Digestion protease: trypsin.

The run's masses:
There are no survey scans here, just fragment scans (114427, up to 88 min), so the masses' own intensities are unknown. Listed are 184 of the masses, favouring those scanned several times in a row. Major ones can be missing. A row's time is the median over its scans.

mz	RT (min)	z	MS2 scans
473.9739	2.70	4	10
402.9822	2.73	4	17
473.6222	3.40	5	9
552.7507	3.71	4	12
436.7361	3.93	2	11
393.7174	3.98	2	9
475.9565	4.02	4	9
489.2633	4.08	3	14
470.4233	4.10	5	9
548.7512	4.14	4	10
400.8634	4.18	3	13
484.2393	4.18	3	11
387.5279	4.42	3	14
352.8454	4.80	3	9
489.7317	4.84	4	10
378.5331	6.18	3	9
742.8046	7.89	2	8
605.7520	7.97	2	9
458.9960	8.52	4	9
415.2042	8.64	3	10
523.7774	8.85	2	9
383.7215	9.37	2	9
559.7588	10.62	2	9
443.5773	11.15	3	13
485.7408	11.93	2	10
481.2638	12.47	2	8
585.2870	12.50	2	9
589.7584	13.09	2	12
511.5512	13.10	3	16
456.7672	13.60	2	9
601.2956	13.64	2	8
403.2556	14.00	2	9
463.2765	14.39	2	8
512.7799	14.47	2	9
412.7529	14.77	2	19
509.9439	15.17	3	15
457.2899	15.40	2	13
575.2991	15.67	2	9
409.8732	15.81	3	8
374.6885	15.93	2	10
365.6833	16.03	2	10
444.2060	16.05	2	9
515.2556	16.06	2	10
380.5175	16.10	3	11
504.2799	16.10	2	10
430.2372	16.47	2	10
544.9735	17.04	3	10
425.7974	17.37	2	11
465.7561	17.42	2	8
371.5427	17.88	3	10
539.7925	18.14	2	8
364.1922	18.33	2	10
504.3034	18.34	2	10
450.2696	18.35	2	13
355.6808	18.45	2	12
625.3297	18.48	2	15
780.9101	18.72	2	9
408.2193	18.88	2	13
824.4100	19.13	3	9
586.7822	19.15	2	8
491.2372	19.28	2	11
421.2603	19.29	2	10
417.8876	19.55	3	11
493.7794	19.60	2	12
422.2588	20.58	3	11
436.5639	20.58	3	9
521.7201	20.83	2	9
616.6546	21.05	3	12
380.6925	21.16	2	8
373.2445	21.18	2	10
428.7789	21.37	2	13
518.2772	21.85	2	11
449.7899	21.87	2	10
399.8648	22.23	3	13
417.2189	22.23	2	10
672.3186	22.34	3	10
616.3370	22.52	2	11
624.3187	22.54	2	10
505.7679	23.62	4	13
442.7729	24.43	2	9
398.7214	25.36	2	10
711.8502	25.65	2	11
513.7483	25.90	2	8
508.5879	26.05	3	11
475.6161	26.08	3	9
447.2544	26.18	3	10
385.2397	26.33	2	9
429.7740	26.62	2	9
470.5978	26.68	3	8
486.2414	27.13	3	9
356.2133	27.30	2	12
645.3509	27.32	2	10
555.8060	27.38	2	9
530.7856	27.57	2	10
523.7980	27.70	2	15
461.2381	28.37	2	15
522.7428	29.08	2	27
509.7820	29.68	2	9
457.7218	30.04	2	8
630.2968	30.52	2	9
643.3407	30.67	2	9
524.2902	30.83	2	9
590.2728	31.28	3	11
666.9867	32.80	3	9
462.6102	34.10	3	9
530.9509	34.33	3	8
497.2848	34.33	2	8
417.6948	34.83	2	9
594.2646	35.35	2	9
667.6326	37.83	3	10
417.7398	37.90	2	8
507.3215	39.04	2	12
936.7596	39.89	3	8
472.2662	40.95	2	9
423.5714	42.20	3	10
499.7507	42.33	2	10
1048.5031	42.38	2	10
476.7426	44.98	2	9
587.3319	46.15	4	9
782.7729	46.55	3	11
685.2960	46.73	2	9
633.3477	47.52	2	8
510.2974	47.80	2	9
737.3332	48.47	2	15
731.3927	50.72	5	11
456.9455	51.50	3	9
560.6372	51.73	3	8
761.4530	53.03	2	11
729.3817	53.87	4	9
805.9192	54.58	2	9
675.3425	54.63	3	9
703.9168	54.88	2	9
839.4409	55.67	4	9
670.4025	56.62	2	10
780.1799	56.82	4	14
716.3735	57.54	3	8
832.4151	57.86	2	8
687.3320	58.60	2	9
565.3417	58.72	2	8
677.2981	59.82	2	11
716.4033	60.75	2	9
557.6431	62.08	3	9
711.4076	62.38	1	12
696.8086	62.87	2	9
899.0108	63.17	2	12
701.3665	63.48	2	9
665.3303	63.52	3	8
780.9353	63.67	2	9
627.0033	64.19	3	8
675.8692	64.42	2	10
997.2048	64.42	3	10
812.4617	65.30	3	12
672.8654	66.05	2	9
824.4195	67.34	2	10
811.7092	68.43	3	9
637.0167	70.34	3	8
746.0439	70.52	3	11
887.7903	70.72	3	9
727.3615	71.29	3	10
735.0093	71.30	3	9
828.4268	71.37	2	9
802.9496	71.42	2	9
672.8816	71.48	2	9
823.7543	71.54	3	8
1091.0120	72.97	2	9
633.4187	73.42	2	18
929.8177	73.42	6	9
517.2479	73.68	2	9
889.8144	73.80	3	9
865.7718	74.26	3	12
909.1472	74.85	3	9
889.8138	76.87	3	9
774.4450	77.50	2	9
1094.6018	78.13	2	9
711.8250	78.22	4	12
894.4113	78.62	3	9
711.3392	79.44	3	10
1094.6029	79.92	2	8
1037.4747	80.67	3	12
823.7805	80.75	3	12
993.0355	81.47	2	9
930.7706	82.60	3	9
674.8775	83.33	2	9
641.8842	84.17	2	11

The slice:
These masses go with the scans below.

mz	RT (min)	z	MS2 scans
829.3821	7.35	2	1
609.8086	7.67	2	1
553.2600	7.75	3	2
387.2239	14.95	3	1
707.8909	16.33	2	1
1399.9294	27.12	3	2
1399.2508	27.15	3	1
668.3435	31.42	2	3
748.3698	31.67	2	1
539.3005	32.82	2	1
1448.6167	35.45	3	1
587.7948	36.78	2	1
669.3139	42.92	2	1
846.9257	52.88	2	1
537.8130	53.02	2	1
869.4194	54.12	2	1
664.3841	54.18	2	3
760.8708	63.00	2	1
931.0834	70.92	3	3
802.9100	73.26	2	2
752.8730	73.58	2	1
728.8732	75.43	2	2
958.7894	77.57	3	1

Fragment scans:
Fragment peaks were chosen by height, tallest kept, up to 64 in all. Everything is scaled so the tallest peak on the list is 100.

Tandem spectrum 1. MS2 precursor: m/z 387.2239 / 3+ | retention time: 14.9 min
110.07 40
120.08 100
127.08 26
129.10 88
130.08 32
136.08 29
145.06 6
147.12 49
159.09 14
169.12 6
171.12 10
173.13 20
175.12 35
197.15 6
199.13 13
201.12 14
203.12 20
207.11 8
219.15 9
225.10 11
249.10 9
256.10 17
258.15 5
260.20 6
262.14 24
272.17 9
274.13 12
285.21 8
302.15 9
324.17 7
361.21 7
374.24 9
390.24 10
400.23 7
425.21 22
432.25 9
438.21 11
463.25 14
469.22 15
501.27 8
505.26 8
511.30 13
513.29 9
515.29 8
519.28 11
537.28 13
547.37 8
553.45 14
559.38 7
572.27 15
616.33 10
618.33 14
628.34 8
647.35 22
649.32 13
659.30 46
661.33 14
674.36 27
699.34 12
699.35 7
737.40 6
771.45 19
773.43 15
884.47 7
Fragment annotation: [(120.08, "imm F"), (147.12, "y1"), (519.28, "y5"), (616.33, "y6"), (390.24, "y4"), (272.17, "b5++"), (501.27, "y5-H2O")]
Top hit: KIPFGPEGVSK as its M+1 isotope
Est. probability: 0.60

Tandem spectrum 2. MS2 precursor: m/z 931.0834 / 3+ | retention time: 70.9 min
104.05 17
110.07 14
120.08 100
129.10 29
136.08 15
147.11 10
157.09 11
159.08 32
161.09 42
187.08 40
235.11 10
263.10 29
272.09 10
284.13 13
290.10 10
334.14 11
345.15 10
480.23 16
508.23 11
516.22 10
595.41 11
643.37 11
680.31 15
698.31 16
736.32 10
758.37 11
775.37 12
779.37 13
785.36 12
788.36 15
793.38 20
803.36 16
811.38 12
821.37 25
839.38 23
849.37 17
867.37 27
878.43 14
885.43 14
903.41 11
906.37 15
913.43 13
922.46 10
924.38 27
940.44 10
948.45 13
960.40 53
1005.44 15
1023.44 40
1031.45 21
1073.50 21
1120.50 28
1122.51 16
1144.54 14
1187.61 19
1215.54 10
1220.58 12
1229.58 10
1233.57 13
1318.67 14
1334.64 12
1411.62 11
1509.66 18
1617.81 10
Fragment annotation: [(120.08, "imm F"), (161.09, "y2"), (1023.44, "b10"), (1120.50, "y11"), (924.38, "b9"), (104.05, "imm M"), (1122.51, "b11"), (480.23, "a5"), (1005.44, "b10-H2O"), (136.08, "imm Y"), (906.37, "b9-H2O"), (110.07, "imm H"), (1233.57, "y12"), (948.45, "y9"), (334.14, "internal-FDA"), (1411.62, "b14"), (508.23, "b5"), (290.10, "internal-SSD"), (272.09, "internal-SSD-H2O"), (345.15, "b4"), (1215.54, "y12-H2O")]
Top hit: GVMGYTEDAVVSSDFLGDTHSSIFDAA
Est. probability: 0.90

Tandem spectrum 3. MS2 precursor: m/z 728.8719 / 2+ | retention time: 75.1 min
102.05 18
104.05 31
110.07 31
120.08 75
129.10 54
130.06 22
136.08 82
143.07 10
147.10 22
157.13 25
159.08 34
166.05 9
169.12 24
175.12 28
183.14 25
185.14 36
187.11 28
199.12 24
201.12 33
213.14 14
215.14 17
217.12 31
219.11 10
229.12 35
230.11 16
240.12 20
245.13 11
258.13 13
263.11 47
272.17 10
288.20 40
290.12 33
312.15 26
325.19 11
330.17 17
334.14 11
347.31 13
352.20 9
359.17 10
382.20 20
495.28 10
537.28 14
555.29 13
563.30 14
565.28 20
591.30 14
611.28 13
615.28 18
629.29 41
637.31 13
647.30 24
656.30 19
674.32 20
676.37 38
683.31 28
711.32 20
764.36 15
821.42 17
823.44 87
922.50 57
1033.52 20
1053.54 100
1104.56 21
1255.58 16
Fragment annotation: no ion series assigned
Top hit: unassigned

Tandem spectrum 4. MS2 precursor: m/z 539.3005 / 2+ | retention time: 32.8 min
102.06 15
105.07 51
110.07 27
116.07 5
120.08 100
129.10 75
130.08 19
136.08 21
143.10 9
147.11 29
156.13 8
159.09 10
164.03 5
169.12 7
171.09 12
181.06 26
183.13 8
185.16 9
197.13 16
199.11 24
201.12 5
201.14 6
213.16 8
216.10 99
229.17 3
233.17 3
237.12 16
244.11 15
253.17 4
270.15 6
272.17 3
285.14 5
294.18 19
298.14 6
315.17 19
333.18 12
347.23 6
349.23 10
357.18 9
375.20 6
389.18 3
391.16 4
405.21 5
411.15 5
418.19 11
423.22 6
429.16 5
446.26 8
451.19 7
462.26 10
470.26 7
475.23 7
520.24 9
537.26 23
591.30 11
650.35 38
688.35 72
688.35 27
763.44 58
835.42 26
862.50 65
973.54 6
Fragment annotation: [(120.08, "imm F"), (216.10, "b2"), (862.50, "y7"), (763.44, "y6"), (650.35, "y5"), (147.11, "y1"), (537.26, "y4"), (315.17, "b3"), (294.18, "y2"), (102.06, "imm E"), (520.24, "y4-NH3"), (357.18, "internal-LNE"), (185.16, "internal-VL-CO"), (213.16, "internal-VL"), (470.26, "internal-LLNE"), (973.54, "y8-NH3"), (298.14, "b3-NH3"), (423.22, "y3"), (405.21, "y3-H2O"), (391.16, "internal-NEF")]
Top hit: SQVLLNEFK
Est. probability: 0.99

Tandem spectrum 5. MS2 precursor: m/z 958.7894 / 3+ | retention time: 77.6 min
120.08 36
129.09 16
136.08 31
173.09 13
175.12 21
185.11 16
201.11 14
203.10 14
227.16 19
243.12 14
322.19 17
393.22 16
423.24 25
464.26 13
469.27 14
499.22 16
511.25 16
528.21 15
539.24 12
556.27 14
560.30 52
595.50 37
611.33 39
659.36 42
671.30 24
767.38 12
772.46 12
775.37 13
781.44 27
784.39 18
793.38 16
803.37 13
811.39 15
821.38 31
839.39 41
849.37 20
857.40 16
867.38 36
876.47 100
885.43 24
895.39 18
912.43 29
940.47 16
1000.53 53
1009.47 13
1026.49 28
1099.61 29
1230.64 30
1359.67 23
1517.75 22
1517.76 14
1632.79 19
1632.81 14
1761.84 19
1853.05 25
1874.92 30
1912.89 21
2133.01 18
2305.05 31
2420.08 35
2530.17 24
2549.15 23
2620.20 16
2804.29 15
Fragment annotation: [(120.08, "imm F"), (136.08, "imm Y"), (1912.89, "y16")]
Top hit: LIETFNEIAEDSEQFDKFYTAFSK as its M+2 isotope
Est. probability: 0.40
Other candidates: LIETFN(deam)EIAEDSEQFDKFYTAFSK as its M+1 isotope 0.15; DFLSDMAMSEVDRFMEREHLIFR 0.10

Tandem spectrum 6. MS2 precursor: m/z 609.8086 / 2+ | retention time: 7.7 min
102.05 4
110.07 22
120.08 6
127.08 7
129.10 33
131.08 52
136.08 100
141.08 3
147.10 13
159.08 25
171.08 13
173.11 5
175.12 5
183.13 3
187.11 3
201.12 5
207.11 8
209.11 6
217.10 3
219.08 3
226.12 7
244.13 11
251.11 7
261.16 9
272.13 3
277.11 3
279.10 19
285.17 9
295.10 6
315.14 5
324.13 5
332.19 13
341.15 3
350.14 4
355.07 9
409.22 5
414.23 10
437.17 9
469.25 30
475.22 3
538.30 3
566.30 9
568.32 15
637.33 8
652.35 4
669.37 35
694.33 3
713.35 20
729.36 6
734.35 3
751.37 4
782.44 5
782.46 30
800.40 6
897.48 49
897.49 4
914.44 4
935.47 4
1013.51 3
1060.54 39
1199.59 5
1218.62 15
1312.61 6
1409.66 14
Fragment annotation: [(136.08, "imm Y"), (131.08, "a2"), (897.48, "y8"), (1060.54, "y9"), (669.37, "y6"), (469.25, "y4"), (782.46, "y7"), (159.08, "b2"), (110.07, "imm H"), (279.10, "internal-YD"), (568.32, "y5"), (1218.62, "p"), (332.19, "y3"), (244.13, "y2-NH3"), (437.17, "b4"), (566.30, "y10++"), (261.16, "y2"), (409.22, "internal-TVHA"), (350.14, "internal-AYD"), (652.35, "y6-NH3")]
Top hit: SAYDLTVHANK
Est. probability: 0.99

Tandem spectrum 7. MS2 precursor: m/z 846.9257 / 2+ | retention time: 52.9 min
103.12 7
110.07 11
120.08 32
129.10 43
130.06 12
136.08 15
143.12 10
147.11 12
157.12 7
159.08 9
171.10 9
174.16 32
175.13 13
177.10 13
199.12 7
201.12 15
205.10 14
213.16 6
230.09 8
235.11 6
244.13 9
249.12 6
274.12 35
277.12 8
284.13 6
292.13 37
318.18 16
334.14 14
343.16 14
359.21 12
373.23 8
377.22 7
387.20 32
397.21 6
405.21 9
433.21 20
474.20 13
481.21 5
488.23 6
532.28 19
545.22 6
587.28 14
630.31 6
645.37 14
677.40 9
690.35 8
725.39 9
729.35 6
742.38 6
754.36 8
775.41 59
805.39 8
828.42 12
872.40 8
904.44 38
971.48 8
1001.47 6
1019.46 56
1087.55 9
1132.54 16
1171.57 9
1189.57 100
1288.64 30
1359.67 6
Fragment annotation: [(1189.57, "y12"), (1019.46, "y10"), (904.44, "y9"), (292.13, "b3"), (274.12, "b3-H2O"), (120.08, "imm F"), (387.20, "b4-H2O"), (1288.64, "y13"), (433.21, "y4"), (532.28, "y5"), (1132.54, "y11"), (318.18, "y3"), (201.12, "internal-SL"), (205.10, "b2"), (343.16, "internal-GIDG"), (177.10, "a2"), (828.42, "b9-H2O"), (147.11, "y1"), (405.21, "b4"), (1171.57, "y12-H2O"), (244.13, "y2-NH3"), (377.22, "a4"), (742.38, "y7-H2O"), (213.16, "internal-LV"), (235.11, "internal-FS")]
Top hit: GFSLVGIDGSDIVDGNK
Est. probability: 0.99

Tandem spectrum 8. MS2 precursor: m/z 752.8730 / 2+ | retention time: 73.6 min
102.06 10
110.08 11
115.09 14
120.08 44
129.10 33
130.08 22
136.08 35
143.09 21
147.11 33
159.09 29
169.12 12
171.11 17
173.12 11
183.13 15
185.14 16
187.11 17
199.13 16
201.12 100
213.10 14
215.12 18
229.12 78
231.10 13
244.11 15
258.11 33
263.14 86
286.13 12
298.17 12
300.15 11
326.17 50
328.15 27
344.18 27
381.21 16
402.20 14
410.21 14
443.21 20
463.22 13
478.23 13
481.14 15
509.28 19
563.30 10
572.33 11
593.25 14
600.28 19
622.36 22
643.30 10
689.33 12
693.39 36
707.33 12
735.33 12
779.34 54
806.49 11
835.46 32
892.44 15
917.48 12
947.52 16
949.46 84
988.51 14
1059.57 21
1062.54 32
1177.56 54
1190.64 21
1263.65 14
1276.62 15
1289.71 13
Fragment annotation: [(201.12, "a2"), (949.46, "y8"), (229.12, "b2"), (779.34, "y6"), (1177.56, "y10"), (147.11, "y1"), (1062.54, "y9"), (159.09, "imm W"), (443.21, "b4"), (892.44, "y7"), (1276.62, "y11"), (593.25, "y5"), (478.23, "y4")]
Top hit: DLVDLGIWDEAMK
Est. probability: 0.99

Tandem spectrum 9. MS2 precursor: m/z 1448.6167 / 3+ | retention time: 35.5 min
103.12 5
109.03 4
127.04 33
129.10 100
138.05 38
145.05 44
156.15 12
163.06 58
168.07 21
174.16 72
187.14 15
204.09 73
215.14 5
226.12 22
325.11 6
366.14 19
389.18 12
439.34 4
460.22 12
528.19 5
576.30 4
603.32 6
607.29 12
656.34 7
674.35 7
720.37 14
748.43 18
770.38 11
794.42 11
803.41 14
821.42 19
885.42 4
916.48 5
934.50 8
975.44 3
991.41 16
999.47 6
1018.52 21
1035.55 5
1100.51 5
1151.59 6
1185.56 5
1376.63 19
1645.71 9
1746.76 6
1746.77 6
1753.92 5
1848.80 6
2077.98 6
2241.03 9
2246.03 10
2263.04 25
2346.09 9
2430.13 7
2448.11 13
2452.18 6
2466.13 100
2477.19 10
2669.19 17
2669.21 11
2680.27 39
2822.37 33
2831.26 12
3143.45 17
Fragment annotation: [(129.10, "y1-H2O"), (204.09, "oxonium HexNAc"), (2680.27, "Y1"), (138.05, "oxonium HexNAc fragment"), (2263.04, "y20"), (168.07, "oxonium HexNAc-2H2O"), (1018.52, "b9-NH3"), (821.42, "b7"), (366.14, "oxonium HexHexNAc"), (187.14, "a2"), (720.37, "internal-PQYAFI"), (803.41, "b7-H2O"), (389.18, "internal-PQY"), (607.29, "internal-PQYAF"), (460.22, "internal-PQYA"), (770.38, "y7"), (2477.19, "Y0"), (2246.03, "y20-NH3"), (934.50, "b8"), (656.34, "b6-H2O"), (674.35, "b6"), (999.47, "y9"), (603.32, "b5"), (1100.51, "y10"), (1035.55, "b9"), (528.19, "oxonium Hex2HexNAc"), (215.14, "b2"), (916.48, "b8-H2O"), (885.42, "y8"), (576.30, "y5")]
Top hit: TLPQYAFITPNMTNDGHDSNIK, glycosylated (about 1867 Da of glycan, composition uncertain)
Est. probability: 0.90

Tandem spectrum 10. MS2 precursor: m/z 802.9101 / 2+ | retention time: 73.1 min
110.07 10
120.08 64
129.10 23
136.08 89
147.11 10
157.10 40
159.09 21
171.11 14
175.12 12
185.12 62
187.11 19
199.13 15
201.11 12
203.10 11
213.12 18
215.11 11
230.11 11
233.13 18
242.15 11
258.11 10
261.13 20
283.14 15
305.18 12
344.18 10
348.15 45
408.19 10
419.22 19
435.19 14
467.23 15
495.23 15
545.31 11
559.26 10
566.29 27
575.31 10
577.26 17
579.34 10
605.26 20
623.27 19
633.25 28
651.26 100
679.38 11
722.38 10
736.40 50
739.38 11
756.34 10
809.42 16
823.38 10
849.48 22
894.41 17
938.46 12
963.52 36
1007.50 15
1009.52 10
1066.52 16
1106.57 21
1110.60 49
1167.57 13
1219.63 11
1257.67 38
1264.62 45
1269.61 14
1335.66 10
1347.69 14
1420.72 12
Fragment annotation: [(136.08, "imm Y"), (120.08, "imm F"), (736.40, "y7"), (1110.60, "y10"), (348.15, "b3"), (157.10, "a2"), (1257.67, "y11"), (963.52, "y9"), (566.29, "y5"), (849.48, "y8"), (187.11, "y2-NH3"), (419.22, "y4"), (467.23, "a4"), (495.23, "b4"), (305.18, "y3"), (1420.72, "y12"), (679.38, "y6"), (756.34, "b6"), (408.19, "internal-PYF"), (147.11, "y1")]
Top hit: SPYFFNLGLFNTGK
Est. probability: 0.99

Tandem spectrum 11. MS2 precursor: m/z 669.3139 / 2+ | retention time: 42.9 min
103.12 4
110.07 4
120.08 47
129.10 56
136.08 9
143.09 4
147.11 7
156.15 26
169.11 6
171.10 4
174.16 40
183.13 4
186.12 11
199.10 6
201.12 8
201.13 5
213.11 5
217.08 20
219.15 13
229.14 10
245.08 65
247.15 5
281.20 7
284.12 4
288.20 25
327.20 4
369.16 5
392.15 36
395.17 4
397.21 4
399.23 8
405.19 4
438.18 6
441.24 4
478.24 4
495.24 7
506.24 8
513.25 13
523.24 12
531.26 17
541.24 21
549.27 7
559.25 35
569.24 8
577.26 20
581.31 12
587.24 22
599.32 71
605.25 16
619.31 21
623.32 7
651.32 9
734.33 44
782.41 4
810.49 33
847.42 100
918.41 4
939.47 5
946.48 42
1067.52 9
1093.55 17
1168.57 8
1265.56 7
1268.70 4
Fragment annotation: [(847.42, "y7"), (245.08, "b2"), (120.08, "imm F"), (734.33, "y6"), (946.48, "y8"), (392.15, "b3"), (288.20, "y2"), (619.31, "y5"), (217.08, "a2"), (1093.55, "y9")]
Top hit: DEFVLDESDLR
Est. probability: 0.95

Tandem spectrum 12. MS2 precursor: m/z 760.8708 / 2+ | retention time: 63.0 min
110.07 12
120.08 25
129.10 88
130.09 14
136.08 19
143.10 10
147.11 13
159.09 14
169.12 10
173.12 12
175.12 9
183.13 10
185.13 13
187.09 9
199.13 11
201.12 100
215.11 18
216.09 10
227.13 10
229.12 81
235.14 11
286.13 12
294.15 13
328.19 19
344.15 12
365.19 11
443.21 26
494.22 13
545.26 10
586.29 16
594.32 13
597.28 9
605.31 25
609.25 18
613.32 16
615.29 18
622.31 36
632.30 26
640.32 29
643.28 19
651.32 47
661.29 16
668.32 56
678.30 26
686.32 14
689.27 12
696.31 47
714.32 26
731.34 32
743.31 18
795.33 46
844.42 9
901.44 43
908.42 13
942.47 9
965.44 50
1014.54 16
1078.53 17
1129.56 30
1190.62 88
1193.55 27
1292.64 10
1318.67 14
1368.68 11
Relative to scan 8, the neutral mass is about 16.00 Da heavier. The peaks in common include scan 8's b2, b4 and y1. Shifted by that mass: scan 8's y4 to 494.22, y5 to 609.25, y6 to 795.33, y7 to 908.42, y8 to 965.44.
Fragment annotation: [(201.12, "a2"), (129.10, "y1-H2O"), (229.12, "b2"), (965.44, "y8"), (795.33, "y6"), (901.44, "y8-CH4SO"), (731.34, "y6-CH4SO"), (1129.56, "y10-CH4SO"), (1193.55, "y10"), (443.21, "b4"), (328.19, "b3"), (609.25, "y5"), (1078.53, "y9"), (613.32, "b6"), (159.09, "imm W"), (130.09, "y1-NH3"), (294.15, "y2"), (494.22, "y4"), (908.42, "y7"), (147.11, "y1"), (365.19, "y3"), (545.26, "y5-CH4SO"), (1292.64, "y11"), (597.28, "y10++"), (844.42, "y7-CH4SO")]
Top hit: DLVDLGIWDEAM(ox)K
Est. probability: 0.99

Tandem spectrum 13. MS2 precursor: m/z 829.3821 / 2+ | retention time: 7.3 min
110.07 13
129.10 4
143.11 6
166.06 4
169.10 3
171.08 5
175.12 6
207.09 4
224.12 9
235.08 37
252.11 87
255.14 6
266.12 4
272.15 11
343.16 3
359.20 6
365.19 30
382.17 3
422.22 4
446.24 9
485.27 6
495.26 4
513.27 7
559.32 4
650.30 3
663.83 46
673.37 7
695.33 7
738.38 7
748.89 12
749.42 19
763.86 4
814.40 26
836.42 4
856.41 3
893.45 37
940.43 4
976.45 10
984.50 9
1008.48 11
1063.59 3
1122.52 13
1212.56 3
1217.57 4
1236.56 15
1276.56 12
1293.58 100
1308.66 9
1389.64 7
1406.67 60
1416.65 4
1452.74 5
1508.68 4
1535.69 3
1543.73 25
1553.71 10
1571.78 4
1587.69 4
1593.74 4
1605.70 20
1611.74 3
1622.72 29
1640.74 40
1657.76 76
Fragment annotation: [(1293.58, "y12"), (252.11, "b2"), (1406.67, "y13"), (893.45, "y8"), (235.08, "b2-NH3"), (365.19, "b3"), (1543.73, "y14"), (1236.56, "y11"), (110.07, "imm H"), (1122.52, "y10"), (1276.56, "y12-NH3"), (1008.48, "y9"), (224.12, "a2"), (446.24, "y4"), (695.33, "y13-NH3++"), (1389.64, "y13-NH3"), (673.37, "y6"), (175.12, "y1"), (359.20, "y3"), (255.14, "y2-NH3"), (559.32, "y5"), (836.42, "y7"), (422.22, "b4"), (763.86, "y14-NH3++"), (650.30, "b6")]
Top hit: NHLGNNDGYNLSSPR
Est. probability: 0.99

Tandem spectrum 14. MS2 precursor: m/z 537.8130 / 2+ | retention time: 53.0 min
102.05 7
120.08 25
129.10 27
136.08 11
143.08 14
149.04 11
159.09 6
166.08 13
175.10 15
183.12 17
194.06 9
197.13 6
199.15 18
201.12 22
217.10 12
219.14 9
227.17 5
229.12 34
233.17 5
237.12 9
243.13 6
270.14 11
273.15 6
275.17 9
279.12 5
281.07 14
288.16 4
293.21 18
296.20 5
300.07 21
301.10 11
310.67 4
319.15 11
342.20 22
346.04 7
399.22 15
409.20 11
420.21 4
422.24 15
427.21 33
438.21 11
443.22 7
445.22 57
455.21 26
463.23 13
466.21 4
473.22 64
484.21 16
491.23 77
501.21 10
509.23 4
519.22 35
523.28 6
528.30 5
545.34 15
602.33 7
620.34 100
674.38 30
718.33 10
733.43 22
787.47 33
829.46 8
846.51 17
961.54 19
Fragment annotation: [(620.34, "y6"), (229.12, "b2"), (120.08, "imm F"), (733.43, "y7"), (201.12, "a2"), (342.20, "b3"), (961.54, "y9"), (846.51, "y8"), (422.24, "y4"), (275.17, "y3"), (602.33, "y6-H2O"), (523.28, "y5"), (310.67, "y6++")]
Top hit: LDLLPTFGAK
Est. probability: 0.99

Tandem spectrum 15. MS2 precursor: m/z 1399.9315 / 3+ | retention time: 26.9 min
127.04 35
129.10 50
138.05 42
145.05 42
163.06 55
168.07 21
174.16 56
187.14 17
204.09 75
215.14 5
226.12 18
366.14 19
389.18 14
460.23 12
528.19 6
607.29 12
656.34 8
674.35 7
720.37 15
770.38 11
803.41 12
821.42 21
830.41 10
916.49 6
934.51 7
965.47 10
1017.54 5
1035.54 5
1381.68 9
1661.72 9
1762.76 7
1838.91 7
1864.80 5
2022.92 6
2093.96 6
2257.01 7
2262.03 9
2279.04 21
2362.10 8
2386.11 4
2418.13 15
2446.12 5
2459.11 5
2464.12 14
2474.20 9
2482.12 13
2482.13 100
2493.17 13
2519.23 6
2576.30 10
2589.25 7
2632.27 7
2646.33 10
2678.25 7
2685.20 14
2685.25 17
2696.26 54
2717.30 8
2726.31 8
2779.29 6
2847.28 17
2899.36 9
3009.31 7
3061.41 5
Fragment annotation: [(204.09, "oxonium HexNAc"), (2696.26, "Y1"), (129.10, "y1-H2O"), (138.05, "oxonium HexNAc fragment"), (2279.04, "y20"), (821.42, "b7"), (168.07, "oxonium HexNAc-2H2O"), (366.14, "oxonium HexHexNAc"), (720.37, "internal-PQYAFI"), (389.18, "internal-PQY"), (2493.17, "Y0"), (803.41, "b7-H2O"), (607.29, "internal-PQYAF"), (770.38, "y7"), (2262.03, "y20-NH3"), (656.34, "b6-H2O"), (934.51, "b8"), (674.35, "b6"), (916.49, "b8-H2O"), (528.19, "oxonium Hex2HexNAc"), (215.14, "b2"), (1017.54, "b9-H2O"), (1035.54, "b9")]
Top hit: TLPQYAFITPNM(ox)TNDGHDSNIK plus an N-glycan near 1705 Da; its composition is open
Est. probability: 0.90

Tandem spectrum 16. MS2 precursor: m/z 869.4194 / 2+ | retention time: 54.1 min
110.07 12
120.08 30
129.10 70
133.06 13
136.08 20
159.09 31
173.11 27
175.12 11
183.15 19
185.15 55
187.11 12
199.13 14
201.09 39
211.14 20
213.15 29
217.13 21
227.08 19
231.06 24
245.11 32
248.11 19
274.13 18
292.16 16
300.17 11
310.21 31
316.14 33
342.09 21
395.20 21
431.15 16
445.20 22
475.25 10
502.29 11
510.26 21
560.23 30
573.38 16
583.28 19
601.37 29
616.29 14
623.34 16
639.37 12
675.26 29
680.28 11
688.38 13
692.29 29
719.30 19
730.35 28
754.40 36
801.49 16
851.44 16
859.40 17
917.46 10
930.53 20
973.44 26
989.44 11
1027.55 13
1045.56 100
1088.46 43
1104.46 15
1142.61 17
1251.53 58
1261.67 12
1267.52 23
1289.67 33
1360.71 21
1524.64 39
Fragment annotation: [(1045.56, "b9"), (1289.67, "b11"), (310.21, "internal-PIV"), (120.08, "imm F"), (560.23, "internal-PFAED"), (675.26, "y6-H2O"), (601.37, "b5"), (231.06, "y2-H2O"), (1360.71, "b12"), (930.53, "b8"), (136.08, "imm Y"), (1142.61, "b10"), (573.38, "a5"), (292.16, "b2"), (801.49, "b7"), (1027.55, "b9-H2O"), (639.37, "internal-PIVSIE"), (502.29, "b4")]
Top hit: KYPIVSIEDPFAEDD
Est. probability: 0.99

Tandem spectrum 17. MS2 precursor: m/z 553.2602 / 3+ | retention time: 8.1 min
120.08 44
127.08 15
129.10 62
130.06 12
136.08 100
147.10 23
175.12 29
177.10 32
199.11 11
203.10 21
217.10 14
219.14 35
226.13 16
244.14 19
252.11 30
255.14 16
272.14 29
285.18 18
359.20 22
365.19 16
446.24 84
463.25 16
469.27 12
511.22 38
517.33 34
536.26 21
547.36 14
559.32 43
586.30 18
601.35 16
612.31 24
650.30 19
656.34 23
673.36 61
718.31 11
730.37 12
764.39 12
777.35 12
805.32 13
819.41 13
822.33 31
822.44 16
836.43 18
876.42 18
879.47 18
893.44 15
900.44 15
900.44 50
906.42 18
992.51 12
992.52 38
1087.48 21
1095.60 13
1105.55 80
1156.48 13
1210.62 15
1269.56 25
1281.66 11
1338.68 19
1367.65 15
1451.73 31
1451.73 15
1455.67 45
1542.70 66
Same neutral mass as scan 13, at another charge. The peaks in common include that scan's b6, y1, y3, y4, y5, y6, y7 and y8.
Fragment annotation: [(136.08, "imm Y"), (446.24, "y4"), (673.36, "y6"), (559.32, "y5"), (252.11, "b2"), (175.12, "y1"), (656.34, "y6-NH3"), (359.20, "y3"), (536.26, "b5"), (650.30, "b6"), (836.43, "y7"), (876.42, "y8-NH3"), (365.19, "b3"), (255.14, "y2-NH3"), (893.44, "y8"), (805.32, "b8-NH3"), (819.41, "y7-NH3")]
Top hit: NHLGNNDGYNLSSPR
Est. probability: 0.99

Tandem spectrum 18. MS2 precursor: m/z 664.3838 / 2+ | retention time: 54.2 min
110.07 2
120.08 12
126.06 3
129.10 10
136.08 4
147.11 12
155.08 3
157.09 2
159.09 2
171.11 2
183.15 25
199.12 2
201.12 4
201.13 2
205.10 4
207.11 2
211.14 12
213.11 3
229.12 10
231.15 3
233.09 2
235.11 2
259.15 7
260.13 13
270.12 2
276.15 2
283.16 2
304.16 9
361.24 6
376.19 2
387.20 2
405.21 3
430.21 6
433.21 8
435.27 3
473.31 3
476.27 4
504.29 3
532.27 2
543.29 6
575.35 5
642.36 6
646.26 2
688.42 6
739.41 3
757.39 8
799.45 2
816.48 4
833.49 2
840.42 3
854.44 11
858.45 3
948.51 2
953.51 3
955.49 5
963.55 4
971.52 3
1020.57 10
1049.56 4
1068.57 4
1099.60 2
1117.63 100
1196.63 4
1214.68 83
Fragment annotation: [(1117.63, "y10"), (1214.68, "y11"), (183.15, "a2"), (147.11, "y1"), (211.14, "b2"), (120.08, "imm F"), (1020.57, "y9"), (688.42, "y6"), (361.24, "y3"), (642.36, "internal-PGFQIV"), (430.21, "internal-PGFQ"), (543.29, "internal-PGFQI"), (575.35, "y5"), (476.27, "y4"), (963.55, "y8"), (1068.57, "b10"), (205.10, "internal-GF"), (816.48, "y7"), (155.08, "internal-PG"), (799.45, "y7-NH3"), (1099.60, "y10-H2O")]
Top hit: LPPGFQIVDTLK
Est. probability: 0.99

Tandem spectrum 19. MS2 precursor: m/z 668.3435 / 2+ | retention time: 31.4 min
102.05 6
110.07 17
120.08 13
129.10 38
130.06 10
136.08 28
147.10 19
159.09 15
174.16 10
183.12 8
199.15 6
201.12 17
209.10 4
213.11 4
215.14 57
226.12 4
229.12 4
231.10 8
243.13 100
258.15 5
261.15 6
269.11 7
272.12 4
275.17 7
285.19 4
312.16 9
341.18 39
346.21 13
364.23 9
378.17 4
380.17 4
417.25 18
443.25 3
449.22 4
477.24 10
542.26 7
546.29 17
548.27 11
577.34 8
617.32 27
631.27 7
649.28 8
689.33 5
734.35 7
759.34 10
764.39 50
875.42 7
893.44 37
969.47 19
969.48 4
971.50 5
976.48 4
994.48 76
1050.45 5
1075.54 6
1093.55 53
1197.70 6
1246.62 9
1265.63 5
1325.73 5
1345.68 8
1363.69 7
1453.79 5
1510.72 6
Fragment annotation: [(243.13, "b2"), (994.48, "y9"), (215.14, "a2"), (1093.55, "y10"), (764.39, "y7"), (893.44, "y8"), (617.32, "y6"), (417.25, "y4"), (546.29, "y5"), (346.21, "y3"), (120.08, "imm F"), (477.24, "internal-VTEF"), (231.10, "internal-TE"), (875.42, "y8-H2O"), (275.17, "y2"), (1075.54, "y10-H2O"), (102.05, "imm E"), (258.15, "y2-NH3"), (229.12, "internal-EV"), (272.12, "internal-AEA"), (976.48, "y9-H2O"), (443.25, "b4")]
Top hit: IEVTEFAEAAQK
Est. probability: 0.99

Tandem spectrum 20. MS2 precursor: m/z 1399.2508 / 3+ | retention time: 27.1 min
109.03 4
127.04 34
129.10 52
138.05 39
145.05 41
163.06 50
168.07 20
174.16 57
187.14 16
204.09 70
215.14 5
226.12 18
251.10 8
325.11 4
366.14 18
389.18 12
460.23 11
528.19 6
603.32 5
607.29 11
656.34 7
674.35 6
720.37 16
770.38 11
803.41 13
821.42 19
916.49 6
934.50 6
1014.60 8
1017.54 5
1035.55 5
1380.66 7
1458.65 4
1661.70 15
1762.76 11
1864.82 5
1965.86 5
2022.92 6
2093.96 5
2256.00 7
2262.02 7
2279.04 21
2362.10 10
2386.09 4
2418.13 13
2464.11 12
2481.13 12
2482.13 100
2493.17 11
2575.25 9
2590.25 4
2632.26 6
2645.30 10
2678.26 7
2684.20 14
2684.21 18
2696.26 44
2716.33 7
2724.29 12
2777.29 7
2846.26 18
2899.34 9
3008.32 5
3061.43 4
Fragment annotation: [(204.09, "oxonium HexNAc"), (129.10, "y1-H2O"), (2696.26, "Y1"), (138.05, "oxonium HexNAc fragment"), (2279.04, "y20"), (168.07, "oxonium HexNAc-2H2O"), (821.42, "b7"), (366.14, "oxonium HexHexNAc"), (720.37, "internal-PQYAFI"), (803.41, "b7-H2O"), (389.18, "internal-PQY"), (607.29, "internal-PQYAF"), (770.38, "y7"), (2493.17, "Y0"), (2899.34, "Y2"), (2262.02, "y20-NH3"), (656.34, "b6-H2O"), (934.50, "b8"), (916.49, "b8-H2O"), (528.19, "oxonium Hex2HexNAc"), (674.35, "b6"), (1035.55, "b9"), (215.14, "b2"), (1017.54, "b9-H2O")]
Top hit: TLPQYAFITPN(HexNAc2Hex8)M(ox)TNDGHDSNIK
Est. probability: 0.90

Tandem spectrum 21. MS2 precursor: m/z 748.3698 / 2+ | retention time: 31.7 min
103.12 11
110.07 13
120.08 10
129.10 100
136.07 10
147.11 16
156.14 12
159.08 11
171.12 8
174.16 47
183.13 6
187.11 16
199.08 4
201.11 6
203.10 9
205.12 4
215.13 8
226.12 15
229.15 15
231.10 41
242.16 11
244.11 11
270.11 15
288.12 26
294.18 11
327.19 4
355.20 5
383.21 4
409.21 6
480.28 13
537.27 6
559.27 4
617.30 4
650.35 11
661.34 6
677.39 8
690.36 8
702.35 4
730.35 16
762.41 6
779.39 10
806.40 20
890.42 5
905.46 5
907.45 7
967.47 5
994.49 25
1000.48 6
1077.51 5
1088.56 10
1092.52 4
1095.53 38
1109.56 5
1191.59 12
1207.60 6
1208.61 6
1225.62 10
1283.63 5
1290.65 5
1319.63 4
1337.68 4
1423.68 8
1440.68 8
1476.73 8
Fragment annotation: [(129.10, "y1-H2O"), (1095.53, "y9"), (288.12, "b3"), (994.49, "y8"), (270.11, "b3-H2O"), (1191.59, "y10-NH3"), (650.35, "y5"), (120.08, "imm F"), (779.39, "y6"), (907.45, "y7"), (409.21, "y3"), (537.27, "y4"), (1208.61, "y10"), (1077.51, "y9-H2O"), (890.42, "y7-NH3")]
Top hit: ADTLTSQELQDFK
Est. probability: 0.99

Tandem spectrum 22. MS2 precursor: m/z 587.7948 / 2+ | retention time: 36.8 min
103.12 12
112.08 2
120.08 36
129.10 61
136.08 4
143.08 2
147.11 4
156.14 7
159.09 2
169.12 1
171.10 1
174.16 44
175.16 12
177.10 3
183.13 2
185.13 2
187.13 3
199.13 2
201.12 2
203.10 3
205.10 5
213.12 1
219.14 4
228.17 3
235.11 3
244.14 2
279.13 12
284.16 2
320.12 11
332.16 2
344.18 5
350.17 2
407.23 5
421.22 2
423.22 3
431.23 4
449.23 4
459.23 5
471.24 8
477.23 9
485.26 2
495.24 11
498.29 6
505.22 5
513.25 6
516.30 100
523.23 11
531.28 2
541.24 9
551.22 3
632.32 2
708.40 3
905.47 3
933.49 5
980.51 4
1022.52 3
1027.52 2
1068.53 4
Fragment annotation: [(120.08, "imm F"), (279.13, "y2"), (320.12, "b3"), (407.23, "y3"), (205.10, "b2"), (136.08, "imm Y"), (177.10, "a2"), (708.40, "y6"), (1027.52, "y9")]
Top hit: FGDFTTVKPY
Est. probability: 0.75

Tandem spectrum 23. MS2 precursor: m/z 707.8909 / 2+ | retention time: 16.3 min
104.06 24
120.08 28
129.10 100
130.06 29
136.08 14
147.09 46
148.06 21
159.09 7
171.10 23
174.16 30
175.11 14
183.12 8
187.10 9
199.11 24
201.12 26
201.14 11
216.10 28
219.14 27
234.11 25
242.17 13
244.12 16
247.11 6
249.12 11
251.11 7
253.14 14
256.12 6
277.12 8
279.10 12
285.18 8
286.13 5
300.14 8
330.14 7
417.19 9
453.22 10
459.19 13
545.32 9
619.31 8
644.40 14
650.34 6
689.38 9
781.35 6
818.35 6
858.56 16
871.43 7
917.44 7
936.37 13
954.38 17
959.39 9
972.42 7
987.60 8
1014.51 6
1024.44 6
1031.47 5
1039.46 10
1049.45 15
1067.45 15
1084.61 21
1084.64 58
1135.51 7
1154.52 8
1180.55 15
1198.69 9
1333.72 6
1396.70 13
Fragment annotation: [(1084.64, "y9"), (216.10, "b2"), (644.40, "y5"), (1198.69, "y10"), (987.60, "y8"), (330.14, "b3")]
Top hit: TNNPETLVELRK as its M+1 isotope
Est. probability: 0.70

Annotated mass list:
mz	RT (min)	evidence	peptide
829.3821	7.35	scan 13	NHLGNNDGYNLSSPR
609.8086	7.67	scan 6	SAYDLTVHANK
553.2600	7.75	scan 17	NHLGNNDGYNLSSPR
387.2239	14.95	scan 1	KIPFGPEGVSK as its M+1 isotope (uncertain)
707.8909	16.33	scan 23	TNNPETLVELRK as its M+1 isotope (uncertain)
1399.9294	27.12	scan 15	TLPQYAFITPNM(ox)TNDGHDSNIK carrying about 1705 Da of N-glycan of unsettled composition
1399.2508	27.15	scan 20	TLPQYAFITPN(HexNAc2Hex8)M(ox)TNDGHDSNIK
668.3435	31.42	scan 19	IEVTEFAEAAQK
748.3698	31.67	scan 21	ADTLTSQELQDFK
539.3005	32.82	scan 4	SQVLLNEFK
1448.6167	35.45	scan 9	TLPQYAFITPNMTNDGHDSNIK plus an N-glycan near 1867 Da; its composition is open
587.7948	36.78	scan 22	FGDFTTVKPY (uncertain)
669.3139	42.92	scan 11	DEFVLDESDLR
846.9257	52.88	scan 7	GFSLVGIDGSDIVDGNK
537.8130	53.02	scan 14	LDLLPTFGAK
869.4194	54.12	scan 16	KYPIVSIEDPFAEDD
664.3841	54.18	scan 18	LPPGFQIVDTLK
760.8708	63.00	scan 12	DLVDLGIWDEAM(ox)K
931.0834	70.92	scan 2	GVMGYTEDAVVSSDFLGDTHSSIFDAA
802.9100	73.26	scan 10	SPYFFNLGLFNTGK
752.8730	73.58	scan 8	DLVDLGIWDEAMK
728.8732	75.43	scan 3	unknown
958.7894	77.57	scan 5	LIETFNEIAEDSEQFDKFYTAFSK as its M+2 isotope (only a guess)